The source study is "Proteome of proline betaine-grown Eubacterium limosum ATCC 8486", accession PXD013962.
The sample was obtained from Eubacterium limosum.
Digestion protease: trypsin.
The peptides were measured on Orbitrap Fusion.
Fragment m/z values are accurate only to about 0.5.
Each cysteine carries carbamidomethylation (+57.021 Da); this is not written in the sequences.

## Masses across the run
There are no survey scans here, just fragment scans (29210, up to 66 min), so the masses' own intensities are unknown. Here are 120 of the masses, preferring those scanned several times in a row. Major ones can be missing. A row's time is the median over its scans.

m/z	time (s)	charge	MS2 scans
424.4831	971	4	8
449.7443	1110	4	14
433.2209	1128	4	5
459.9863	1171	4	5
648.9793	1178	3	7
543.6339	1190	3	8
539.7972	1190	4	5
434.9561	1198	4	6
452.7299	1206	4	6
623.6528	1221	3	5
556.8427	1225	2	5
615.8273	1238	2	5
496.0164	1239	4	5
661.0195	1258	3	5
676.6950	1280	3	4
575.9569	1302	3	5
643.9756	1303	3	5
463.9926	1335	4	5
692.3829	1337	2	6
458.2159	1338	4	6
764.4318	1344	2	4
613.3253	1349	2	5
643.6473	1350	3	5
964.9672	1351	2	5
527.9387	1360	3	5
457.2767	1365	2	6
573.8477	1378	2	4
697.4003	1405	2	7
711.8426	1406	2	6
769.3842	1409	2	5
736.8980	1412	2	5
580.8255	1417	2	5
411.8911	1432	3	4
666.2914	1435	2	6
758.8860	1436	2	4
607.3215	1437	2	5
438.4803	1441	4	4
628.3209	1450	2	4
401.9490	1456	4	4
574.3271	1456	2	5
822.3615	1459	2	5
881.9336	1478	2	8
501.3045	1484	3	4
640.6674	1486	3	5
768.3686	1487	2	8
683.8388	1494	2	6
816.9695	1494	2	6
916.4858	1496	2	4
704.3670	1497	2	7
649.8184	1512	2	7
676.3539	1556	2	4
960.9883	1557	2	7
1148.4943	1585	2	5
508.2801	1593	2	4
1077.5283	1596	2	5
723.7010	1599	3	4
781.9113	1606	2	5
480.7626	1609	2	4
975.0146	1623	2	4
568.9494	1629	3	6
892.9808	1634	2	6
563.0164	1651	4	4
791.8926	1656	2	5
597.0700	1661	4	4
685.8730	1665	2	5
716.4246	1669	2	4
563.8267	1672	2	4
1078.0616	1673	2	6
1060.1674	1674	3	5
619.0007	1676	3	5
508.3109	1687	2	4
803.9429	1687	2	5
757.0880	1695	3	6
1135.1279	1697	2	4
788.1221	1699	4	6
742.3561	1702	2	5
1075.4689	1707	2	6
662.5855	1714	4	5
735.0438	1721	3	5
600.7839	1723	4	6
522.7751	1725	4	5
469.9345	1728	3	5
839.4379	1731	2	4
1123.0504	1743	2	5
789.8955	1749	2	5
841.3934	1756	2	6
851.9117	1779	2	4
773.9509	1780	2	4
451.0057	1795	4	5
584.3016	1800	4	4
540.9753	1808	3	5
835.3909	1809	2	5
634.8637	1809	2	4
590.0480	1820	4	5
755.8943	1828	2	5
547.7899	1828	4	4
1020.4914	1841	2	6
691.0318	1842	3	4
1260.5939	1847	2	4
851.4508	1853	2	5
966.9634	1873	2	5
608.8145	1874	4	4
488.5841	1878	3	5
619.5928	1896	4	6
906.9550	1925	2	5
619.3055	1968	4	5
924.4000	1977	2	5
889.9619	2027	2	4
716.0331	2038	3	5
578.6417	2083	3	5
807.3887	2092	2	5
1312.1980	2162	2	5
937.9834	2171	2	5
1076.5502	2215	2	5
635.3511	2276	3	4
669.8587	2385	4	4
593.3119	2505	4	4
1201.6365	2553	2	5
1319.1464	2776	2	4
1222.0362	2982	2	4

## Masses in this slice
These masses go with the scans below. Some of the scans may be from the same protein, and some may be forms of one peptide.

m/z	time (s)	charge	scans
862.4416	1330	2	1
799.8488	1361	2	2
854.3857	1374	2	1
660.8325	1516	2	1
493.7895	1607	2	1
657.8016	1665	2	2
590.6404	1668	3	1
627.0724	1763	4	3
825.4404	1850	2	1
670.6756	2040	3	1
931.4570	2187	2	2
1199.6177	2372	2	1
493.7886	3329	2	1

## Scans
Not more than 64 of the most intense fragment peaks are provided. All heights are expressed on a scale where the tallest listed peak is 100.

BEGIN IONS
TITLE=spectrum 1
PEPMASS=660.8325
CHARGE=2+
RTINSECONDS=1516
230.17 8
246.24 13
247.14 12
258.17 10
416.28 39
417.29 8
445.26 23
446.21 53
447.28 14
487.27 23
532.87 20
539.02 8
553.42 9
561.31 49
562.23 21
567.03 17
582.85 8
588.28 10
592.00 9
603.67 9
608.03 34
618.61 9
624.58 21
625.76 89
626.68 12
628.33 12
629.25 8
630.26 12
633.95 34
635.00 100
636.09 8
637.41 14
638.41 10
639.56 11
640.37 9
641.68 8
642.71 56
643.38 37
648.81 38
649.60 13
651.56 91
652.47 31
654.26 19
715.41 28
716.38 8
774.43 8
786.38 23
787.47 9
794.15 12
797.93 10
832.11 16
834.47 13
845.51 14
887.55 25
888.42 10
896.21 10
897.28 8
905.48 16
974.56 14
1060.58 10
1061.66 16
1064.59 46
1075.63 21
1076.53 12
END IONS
Best hit: GMASSTADIAGIAR
Match probability: 0.99
Protein: GHMP kinase (B2M23_11480, A0AAC9QUV1)
Identified fragments: y2 at 246.24; y4 at 416.28; y4+i at 417.29; y5 at 487.27; y12^2 at 567.03; b7-H2O at 588.28; precursor-H2O^2 at 651.56; y7 at 715.41; y7+i at 716.38; y8 at 786.38; y8+i at 787.47; b9 at 834.47; y9 at 887.55; y9+i at 888.42; b10 at 905.48; y10 at 974.56; y11 at 1061.66; b12 at 1075.63; b12+i at 1076.53

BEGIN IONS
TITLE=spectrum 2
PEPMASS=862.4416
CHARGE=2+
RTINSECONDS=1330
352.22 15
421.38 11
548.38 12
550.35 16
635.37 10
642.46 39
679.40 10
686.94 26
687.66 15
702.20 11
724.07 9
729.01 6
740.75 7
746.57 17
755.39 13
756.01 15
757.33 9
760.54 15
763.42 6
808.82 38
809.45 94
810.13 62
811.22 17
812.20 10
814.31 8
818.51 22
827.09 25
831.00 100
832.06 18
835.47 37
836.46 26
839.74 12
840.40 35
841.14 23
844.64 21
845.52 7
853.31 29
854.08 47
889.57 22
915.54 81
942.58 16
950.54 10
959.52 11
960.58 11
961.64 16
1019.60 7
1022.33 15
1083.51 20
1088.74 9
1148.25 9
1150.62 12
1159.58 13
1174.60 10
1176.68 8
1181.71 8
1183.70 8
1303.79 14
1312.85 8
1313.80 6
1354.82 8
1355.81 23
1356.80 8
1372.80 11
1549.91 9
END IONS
Best hit: TLHPVPEDREEVFR
Match probability: 0.99
Protein: Methyltransferase domain-containing protein (B2M23_06905, A0AAC9QTH9)
Identified fragments: b3 at 352.22; y3 at 421.38; b5 at 548.38; y4 at 550.35; y5 at 679.40; y11^2 at 686.94; y12^2 at 755.39; y6-NH3 at 818.51; y6 at 835.47; y6+i at 836.46; precursor-H2O^2 at 853.31; b8 at 889.57; y7 at 950.54; y9-NH3 at 1159.58; b10 at 1174.60; y9 at 1176.68; b11 at 1303.79; y11-H2O at 1354.82; y11 at 1372.80; b13 at 1549.91

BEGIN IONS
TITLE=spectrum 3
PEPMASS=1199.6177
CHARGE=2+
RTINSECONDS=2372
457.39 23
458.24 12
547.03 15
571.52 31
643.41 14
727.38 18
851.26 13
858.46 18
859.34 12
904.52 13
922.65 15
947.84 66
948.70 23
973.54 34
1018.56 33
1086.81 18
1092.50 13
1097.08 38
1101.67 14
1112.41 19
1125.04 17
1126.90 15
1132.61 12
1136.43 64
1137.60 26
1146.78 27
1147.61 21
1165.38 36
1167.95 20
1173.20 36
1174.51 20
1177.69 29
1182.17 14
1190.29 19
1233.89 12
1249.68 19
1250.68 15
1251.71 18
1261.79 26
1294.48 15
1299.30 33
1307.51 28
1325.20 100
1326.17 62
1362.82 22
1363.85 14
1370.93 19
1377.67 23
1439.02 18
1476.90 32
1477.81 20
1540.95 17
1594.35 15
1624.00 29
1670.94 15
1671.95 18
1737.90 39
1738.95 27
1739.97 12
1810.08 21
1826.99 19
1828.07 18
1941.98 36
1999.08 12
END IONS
Best hit: LLGYNVNFNLLYDMGVNPNVK picked at isotope +1
Match probability: 0.85
Also possible: LLGYN(deam)VNFNLLYDMGVNPNVK (0.10)
Either deamidation, or the instrument picked a heavier isotope.
Protein: Methyltransferase domain-containing protein (B2M23_06905, A0AAC9QTH9)
Identified fragments for the leading candidate: y4 at 457.39; y5 at 571.52; b6-NH3 at 643.41; y7 at 727.38; y8 at 858.46; y8+i at 859.34; b8-NH3 at 904.52; y9 at 973.54; b9-NH3 at 1018.56; y10 at 1136.43; y10+i at 1137.60; precursor-H2O^2 at 1190.29; y11 at 1249.68; y11+i at 1250.68; b11 at 1261.79; y12 at 1362.82; y12+i at 1363.85; y13 at 1476.90; y13+i at 1477.81; y14 at 1624.00; b14 at 1670.94; b14+i at 1671.95; y15 at 1737.90; y15+i at 1738.95; b16-NH3 at 1810.08; b16 at 1826.99; b16+i at 1828.07

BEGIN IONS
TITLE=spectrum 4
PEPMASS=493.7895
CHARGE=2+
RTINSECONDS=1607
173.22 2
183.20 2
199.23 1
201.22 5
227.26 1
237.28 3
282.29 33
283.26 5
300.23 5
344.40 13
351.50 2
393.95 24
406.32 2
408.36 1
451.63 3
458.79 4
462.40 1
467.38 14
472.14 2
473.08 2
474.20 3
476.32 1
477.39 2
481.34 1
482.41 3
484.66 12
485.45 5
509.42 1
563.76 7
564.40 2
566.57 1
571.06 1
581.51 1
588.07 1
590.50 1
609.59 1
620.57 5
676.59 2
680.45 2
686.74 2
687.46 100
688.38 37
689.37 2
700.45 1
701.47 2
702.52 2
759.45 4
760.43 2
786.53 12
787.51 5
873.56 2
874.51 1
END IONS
Best hit: LSVPIAGMAK
Match probability: 0.99
Protein: Methyltransferase domain-containing protein (B2M23_06905, A0AAC9QTH9)
Identified fragments: b3-H2O at 282.29; b3 at 300.23; y7^2 at 344.40; y8^2 at 393.95; y4 at 406.32; y5 at 477.39; a5 at 482.41; precursor-H2O^2 at 484.66; b7-H2O at 620.57; y7 at 687.46; y7+i at 688.38; y8 at 786.53; y8+i at 787.51; y9 at 873.56; y9+i at 874.51

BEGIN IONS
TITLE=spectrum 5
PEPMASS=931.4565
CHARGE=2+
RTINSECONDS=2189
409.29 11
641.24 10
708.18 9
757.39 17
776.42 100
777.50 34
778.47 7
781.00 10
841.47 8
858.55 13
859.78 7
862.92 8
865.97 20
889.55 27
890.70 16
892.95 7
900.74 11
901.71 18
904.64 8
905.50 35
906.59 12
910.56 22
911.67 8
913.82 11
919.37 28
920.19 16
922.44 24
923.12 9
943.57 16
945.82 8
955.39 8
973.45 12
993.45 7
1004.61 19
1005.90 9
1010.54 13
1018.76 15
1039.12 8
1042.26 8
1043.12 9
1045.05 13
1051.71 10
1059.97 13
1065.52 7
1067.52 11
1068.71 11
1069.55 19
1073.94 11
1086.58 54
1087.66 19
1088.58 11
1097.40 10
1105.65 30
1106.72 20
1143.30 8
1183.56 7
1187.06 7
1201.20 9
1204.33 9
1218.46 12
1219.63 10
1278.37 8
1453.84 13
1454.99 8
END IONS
Best hit: NVDEWLTDLPGGGVSFR
Match probability: 0.90
Protein: Methyltransferase domain-containing protein (B2M23_06905, A0AAC9QTH9)
Identified fragments: y3 at 409.29; b6 at 757.39; y8 at 776.42; y8+i at 777.50; b7-NH3 at 841.47; b7 at 858.55; y9 at 889.55; y9+i at 890.70; precursor-H2O^2 at 922.44; b8-H2O at 955.39; b8 at 973.45; y10 at 1004.61; b9-NH3 at 1069.55; b9 at 1086.58; y11 at 1105.65; y11+i at 1106.72; b10 at 1183.56; b14 at 1453.84; b14+i at 1454.99

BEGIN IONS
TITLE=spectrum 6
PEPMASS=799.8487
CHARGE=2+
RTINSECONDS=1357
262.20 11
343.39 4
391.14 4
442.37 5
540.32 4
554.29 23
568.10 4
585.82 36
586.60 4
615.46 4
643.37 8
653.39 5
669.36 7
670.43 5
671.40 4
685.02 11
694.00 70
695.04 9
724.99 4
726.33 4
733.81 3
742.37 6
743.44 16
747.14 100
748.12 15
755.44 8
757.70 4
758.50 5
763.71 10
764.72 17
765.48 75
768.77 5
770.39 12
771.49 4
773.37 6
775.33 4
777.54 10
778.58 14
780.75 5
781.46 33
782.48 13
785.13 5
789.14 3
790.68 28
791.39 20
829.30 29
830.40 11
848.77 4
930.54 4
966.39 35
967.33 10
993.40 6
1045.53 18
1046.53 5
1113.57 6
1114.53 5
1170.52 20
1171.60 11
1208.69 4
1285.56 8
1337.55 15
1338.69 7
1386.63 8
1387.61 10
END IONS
Best hit: IVTDGFHCDYESR
Match probability: 0.99
Protein: Methyltransferase domain-containing protein (B2M23_06905, A0AAC9QTH9)
Identified fragments: y2 at 262.20; y3 at 391.14; y4 at 554.29; y9^2 at 585.82; b6-H2O at 615.46; y10^2 at 643.37; y5 at 669.36; y11-H2O^2 at 685.02; y11^2 at 694.00; a7 at 742.37; y12^2 at 743.44; b7 at 770.39; b7+i at 771.49; precursor-H2O^2 at 790.68; y6 at 829.30; y6+i at 830.40; b8 at 930.54; y7 at 966.39; y7+i at 967.33; b9 at 1045.53; b9+i at 1046.53; y8 at 1113.57; y8+i at 1114.53; y9 at 1170.52; y9+i at 1171.60; y10 at 1285.56; b11 at 1337.55; b11+i at 1338.69; y11 at 1386.63

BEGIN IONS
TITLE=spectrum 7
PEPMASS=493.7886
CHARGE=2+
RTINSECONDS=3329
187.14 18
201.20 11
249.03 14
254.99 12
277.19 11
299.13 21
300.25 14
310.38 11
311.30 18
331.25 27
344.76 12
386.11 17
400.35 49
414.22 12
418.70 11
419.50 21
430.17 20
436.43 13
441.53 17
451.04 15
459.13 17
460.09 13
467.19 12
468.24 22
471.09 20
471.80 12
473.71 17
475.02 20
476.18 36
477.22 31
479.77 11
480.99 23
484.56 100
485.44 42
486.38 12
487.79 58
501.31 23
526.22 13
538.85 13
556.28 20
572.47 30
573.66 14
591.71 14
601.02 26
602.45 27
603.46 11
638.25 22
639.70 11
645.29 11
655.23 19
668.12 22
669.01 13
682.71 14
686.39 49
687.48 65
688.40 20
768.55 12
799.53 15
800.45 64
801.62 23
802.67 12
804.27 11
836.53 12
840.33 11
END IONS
Best hit: LSVPIAGMAK
Match probability: 0.95
Protein: Methyltransferase domain-containing protein (B2M23_06905, A0AAC9QTH9)
Identified fragments: b2 at 201.20; y3-H2O at 331.25; y5 at 477.22; precursor-H2O^2 at 484.56; b7 at 638.25; y7 at 687.48; y7+i at 688.40; b9 at 840.33

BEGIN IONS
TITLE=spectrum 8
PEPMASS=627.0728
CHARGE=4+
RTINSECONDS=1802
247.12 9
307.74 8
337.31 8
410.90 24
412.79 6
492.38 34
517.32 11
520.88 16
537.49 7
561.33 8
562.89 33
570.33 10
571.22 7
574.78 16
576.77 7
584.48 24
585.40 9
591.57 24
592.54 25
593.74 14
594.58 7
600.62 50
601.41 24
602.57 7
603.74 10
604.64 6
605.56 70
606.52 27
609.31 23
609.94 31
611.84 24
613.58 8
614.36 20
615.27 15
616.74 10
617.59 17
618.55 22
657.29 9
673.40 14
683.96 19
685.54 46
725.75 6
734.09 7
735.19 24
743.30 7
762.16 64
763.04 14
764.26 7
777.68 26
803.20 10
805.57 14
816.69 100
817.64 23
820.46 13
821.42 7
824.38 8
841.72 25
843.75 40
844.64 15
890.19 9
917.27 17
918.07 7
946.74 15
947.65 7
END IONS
Best hit: HVHDALFYGVDDALKPIPPMNR
Match probability: 0.99
Protein: Methyltransferase domain-containing protein (B2M23_06905, A0AAC9QTH9)
Identified fragments: y5^2 at 307.74; b6^2 at 337.31; b7^2 at 410.90; y7^2 at 412.79; b8^2 at 492.38; y4 at 517.32; b9^2 at 520.88; y15^3 at 562.89; b10^2 at 570.33; y16^3 at 611.84; y5 at 614.36; b6 at 673.40; y12^2 at 683.96; b12^2 at 685.54; y14^2 at 762.16; b14^2 or b21^3 at 777.68; b7 at 820.46; b7+i at 821.42; y7 at 824.38; b15^2 at 841.72; y15^2 at 843.75; b16^2 at 890.19; y16^2 at 917.27; b17^2 at 946.74

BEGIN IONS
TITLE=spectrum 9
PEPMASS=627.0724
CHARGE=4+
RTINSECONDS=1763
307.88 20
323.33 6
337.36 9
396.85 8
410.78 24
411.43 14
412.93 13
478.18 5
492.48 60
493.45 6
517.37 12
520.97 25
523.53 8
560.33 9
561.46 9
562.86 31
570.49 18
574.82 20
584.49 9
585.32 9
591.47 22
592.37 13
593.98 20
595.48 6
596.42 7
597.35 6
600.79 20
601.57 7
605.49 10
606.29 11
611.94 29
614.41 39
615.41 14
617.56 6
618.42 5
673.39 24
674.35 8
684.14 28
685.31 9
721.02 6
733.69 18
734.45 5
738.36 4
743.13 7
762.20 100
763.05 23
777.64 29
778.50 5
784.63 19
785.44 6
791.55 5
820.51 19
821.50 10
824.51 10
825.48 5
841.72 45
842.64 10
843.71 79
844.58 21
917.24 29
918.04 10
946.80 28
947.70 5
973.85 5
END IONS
The same precursor as scan 8. Recurring here: that scan's y5^2, y7, y12^2, y14^2, y15^2, y15^3, y16^2 and y16^3.
Best hit: HVHDALFYGVDDALKPIPPMNR
Match probability: 0.99
Protein: Methyltransferase domain-containing protein (B2M23_06905, A0AAC9QTH9)
Identified fragments: y5^2 at 307.88; b6^2 at 337.36; b7^2 at 410.78; b8^2 at 492.48; y4 at 517.37; b9^2 at 520.97; b5 at 560.33; y15^3 at 562.86; b10^2 at 570.49; y5-H2O at 596.42; y16^3 at 611.94; y5 at 614.41; y5+i at 615.41; y11-H2O^2 at 617.56; b6 at 673.39; b6+i at 674.35; y12^2 at 684.14; b13^2 at 721.02; y13^2 at 733.69; y14^2 at 762.20; b14^2 at 777.64; b7 at 820.51; b7+i at 821.50; y7 at 824.51; y7+i at 825.48; b15^2 at 841.72; y15^2 at 843.71; y16^2 at 917.24; b17^2 at 946.80; y17^2 at 973.85

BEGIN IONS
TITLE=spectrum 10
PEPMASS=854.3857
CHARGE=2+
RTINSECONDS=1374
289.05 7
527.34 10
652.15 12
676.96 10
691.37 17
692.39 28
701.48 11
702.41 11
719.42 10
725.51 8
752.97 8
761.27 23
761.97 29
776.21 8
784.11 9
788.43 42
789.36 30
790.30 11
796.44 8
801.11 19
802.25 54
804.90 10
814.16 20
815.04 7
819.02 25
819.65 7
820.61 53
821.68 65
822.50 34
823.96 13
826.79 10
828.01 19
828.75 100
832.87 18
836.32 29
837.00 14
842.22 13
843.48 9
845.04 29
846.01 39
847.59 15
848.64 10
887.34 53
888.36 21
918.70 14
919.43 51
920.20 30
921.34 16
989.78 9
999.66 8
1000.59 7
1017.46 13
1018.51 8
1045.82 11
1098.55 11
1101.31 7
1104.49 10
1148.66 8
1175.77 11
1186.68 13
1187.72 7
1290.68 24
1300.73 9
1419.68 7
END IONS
Best hit: CQEN(deam)ADAAGVSNLTTR
Match probability: 0.98
Protein: Methyltransferase domain-containing protein (B2M23_06905, A0AAC9QTH9)
Identified fragments: b2 at 289.05; y6 at 691.37; b6 at 719.42; y8 at 847.59; y8+i at 848.64; y9 at 918.70; y10 at 989.78; b10 at 1017.46; b10+i at 1018.51; y11 or b11 at 1104.49; y12 at 1175.77; y13 at 1290.68; y14 at 1419.68

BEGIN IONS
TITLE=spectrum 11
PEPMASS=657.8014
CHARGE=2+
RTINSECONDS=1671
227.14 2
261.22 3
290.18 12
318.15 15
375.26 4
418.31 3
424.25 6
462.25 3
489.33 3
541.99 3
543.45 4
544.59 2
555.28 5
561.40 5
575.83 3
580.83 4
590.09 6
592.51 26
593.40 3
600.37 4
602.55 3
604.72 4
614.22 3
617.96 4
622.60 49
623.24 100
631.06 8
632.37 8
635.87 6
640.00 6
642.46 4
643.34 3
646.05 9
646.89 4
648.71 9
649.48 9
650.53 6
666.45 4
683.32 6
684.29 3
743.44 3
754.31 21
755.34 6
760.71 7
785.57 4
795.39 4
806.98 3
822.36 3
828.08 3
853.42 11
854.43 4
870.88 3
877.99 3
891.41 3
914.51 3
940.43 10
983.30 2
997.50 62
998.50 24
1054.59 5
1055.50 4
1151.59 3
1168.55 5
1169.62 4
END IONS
Best hit: MWGSVAQMYNK
Match probability: 0.99
Protein: Methyltransferase domain-containing protein (B2M23_06905, A0AAC9QTH9)
Identified fragments: y2 at 261.22; a2 at 290.18; b2 at 318.15; b3 at 375.26; y3 at 424.25; b4 at 462.25; y4 at 555.28; b5 at 561.40; y10^2 at 592.51; b6-H2O at 614.22; b6 at 632.37; precursor-H2O^2 at 648.71; y5 at 683.32; y5+i at 684.29; y6 at 754.31; y6+i at 755.34; y7 at 853.42; y7+i at 854.43; b8 at 891.41; y8 at 940.43; y9 at 997.50; y9+i at 998.50; b9 at 1054.59; b9+i at 1055.50; b10 at 1168.55

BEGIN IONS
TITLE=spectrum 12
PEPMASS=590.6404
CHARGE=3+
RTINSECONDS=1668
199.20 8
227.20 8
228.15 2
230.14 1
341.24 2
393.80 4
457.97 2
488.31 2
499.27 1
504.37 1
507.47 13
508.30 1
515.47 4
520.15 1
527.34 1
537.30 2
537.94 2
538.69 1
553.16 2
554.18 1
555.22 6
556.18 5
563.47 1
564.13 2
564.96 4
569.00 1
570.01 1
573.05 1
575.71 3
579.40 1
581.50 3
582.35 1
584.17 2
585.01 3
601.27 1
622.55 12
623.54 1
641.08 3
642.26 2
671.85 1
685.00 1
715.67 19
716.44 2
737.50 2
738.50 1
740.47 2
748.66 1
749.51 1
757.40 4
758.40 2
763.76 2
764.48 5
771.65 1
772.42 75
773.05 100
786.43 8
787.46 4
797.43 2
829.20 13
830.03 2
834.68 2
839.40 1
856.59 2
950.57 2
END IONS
Best hit: LLNWDDVKPGENIEK
Match probability: 0.99
Protein: Methyltransferase domain-containing protein (B2M23_06905, A0AAC9QTH9)
Identified fragments: a2 at 199.20; b2 at 227.20; b3 at 341.24; y7^2 at 393.80; y8^2 at 457.97; y9^2 at 507.47; y13^3 at 515.47; y10^2 at 564.96; y11^2 at 622.55; y12^2 at 715.67; b6 at 757.40; b6+i at 758.40; y13^2 at 772.42; y7 at 786.43; y7+i at 787.46; y14^2 at 829.20

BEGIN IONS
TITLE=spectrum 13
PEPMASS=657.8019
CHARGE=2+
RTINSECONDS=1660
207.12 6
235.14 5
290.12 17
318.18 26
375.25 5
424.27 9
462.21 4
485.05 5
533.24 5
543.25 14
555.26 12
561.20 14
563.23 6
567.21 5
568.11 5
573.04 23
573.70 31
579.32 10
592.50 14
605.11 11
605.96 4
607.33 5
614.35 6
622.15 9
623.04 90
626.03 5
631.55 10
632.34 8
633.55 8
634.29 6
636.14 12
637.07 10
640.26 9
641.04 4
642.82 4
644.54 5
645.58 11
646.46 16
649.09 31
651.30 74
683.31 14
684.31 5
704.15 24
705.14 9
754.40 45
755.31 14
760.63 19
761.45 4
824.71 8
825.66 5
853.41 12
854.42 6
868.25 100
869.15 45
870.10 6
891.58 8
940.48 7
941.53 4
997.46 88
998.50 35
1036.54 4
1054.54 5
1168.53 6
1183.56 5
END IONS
Same precursor as scan 11 and at about the same time. Shared peaks include that scan's y3, y4, y5, y6, y7, y8, y9 and y10^2.
Best hit: MWGSVAQMYNK
Match probability: 0.99
Protein: Methyltransferase domain-containing protein (B2M23_06905, A0AAC9QTH9)
Identified fragments: a2 at 290.12; b2 at 318.18; b3 at 375.25; y3 at 424.27; b4 at 462.21; a5 at 533.24; b5-H2O at 543.25; y4 at 555.26; b5 at 561.20; y10^2 at 592.50; b6-H2O at 614.35; precursor-H2O^2 at 649.09; y5 at 683.31; y5+i at 684.31; y6 at 754.40; y6+i at 755.31; y7 at 853.41; y7+i at 854.42; y8 at 940.48; y8+i at 941.53; y9 at 997.46; y9+i at 998.50; b9-H2O at 1036.54; b9 at 1054.54; b10 at 1168.53; y10 at 1183.56

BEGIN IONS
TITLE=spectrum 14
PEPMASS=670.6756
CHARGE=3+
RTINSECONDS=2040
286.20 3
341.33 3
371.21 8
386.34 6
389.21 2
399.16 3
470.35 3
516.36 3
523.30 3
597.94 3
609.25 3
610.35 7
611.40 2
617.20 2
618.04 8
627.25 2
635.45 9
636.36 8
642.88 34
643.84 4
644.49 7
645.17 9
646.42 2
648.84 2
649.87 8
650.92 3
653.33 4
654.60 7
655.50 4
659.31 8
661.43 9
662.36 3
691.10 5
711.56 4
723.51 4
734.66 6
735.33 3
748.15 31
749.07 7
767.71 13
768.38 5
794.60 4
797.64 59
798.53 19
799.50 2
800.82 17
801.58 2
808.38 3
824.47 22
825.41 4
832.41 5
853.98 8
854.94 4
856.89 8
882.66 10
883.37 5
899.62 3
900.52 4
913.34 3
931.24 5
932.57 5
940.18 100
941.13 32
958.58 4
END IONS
Best hit: MN(deam)GLVNWAAISELSHPAAK
Match probability: 0.95
Protein: Methyltransferase domain-containing protein (B2M23_06905, A0AAC9QTH9)
Identified fragments: y4 at 386.34; b5 at 516.36; y5 at 523.30; y12^2 at 597.94; y6 at 610.35; y6+i at 611.40; b12-H2O^2 at 635.45; y7 at 723.51; y14^2 at 748.15; y15^2 at 797.64; y16^2 at 853.98; y17^2 at 882.66; y18^2 at 940.18; b9 at 958.58

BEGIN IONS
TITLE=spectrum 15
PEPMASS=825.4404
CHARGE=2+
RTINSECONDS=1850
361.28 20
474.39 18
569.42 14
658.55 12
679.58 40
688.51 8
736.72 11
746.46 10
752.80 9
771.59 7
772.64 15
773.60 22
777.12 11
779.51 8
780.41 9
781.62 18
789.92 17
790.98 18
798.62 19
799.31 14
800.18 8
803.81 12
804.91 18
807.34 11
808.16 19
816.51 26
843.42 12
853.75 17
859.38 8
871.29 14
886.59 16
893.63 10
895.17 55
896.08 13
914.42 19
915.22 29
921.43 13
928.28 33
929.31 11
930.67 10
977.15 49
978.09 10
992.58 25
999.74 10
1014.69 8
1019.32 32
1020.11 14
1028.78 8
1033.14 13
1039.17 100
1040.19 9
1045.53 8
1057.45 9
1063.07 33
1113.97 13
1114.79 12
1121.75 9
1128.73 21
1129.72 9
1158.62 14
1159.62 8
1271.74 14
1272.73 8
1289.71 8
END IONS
Best hit: EYTQNQLDALIITK
Match probability: 0.99
Protein: Methyltransferase domain-containing protein (B2M23_06905, A0AAC9QTH9)
Identified fragments: y3 at 361.28; y4 at 474.39; y5-H2O at 569.42; y6 at 658.55; y12^2 at 679.58; b6-H2O at 746.46; y7 at 773.60; precursor-H2O^2 at 816.51; b7-H2O at 859.38; y8 at 886.59; b8 at 992.58; y9 at 1014.69; b9-H2O at 1045.53; y10 at 1128.73; y10+i at 1129.72; b10-H2O at 1158.62; b11-H2O at 1271.74; b11 at 1289.71

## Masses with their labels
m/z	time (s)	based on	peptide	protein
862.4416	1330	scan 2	TLHPVPEDREEVFR	Methyltransferase domain-containing protein (A0AAC9QTH9)
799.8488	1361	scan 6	IVTDGFHCDYESR	Methyltransferase domain-containing protein (A0AAC9QTH9)
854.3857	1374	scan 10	CQEN(deam)ADAAGVSNLTTR	Methyltransferase domain-containing protein (A0AAC9QTH9)
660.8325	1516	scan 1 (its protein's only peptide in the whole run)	GMASSTADIAGIAR	GHMP kinase (A0AAC9QUV1) (rests on one peptide)
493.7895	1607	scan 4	LSVPIAGMAK	Methyltransferase domain-containing protein (A0AAC9QTH9)
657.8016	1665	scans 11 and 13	MWGSVAQMYNK	Methyltransferase domain-containing protein (A0AAC9QTH9)
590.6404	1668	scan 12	LLNWDDVKPGENIEK	Methyltransferase domain-containing protein (A0AAC9QTH9)
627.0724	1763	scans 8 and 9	HVHDALFYGVDDALKPIPPMNR	Methyltransferase domain-containing protein (A0AAC9QTH9)
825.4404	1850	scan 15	EYTQNQLDALIITK	Methyltransferase domain-containing protein (A0AAC9QTH9)
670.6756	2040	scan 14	MN(deam)GLVNWAAISELSHPAAK	Methyltransferase domain-containing protein (A0AAC9QTH9)
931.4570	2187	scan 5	NVDEWLTDLPGGGVSFR	Methyltransferase domain-containing protein (A0AAC9QTH9)
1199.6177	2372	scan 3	LLGYNVNFNLLYDMGVNPNVK picked at isotope +1	Methyltransferase domain-containing protein (A0AAC9QTH9)
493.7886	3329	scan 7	LSVPIAGMAK	Methyltransferase domain-containing protein (A0AAC9QTH9)

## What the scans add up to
- Scans 2, 3, 4, 5, 6, 7, 8, 9, 10, 11, 12, 13, 14 and 15: 11 peptides of Methyltransferase domain-containing protein (B2M23_06905, A0AAC9QTH9). These scans cover residues 1-19, 30-40, 47-60, 74-83, 98-128, 167-222, 231-244 and 246-262 of its 279 residues.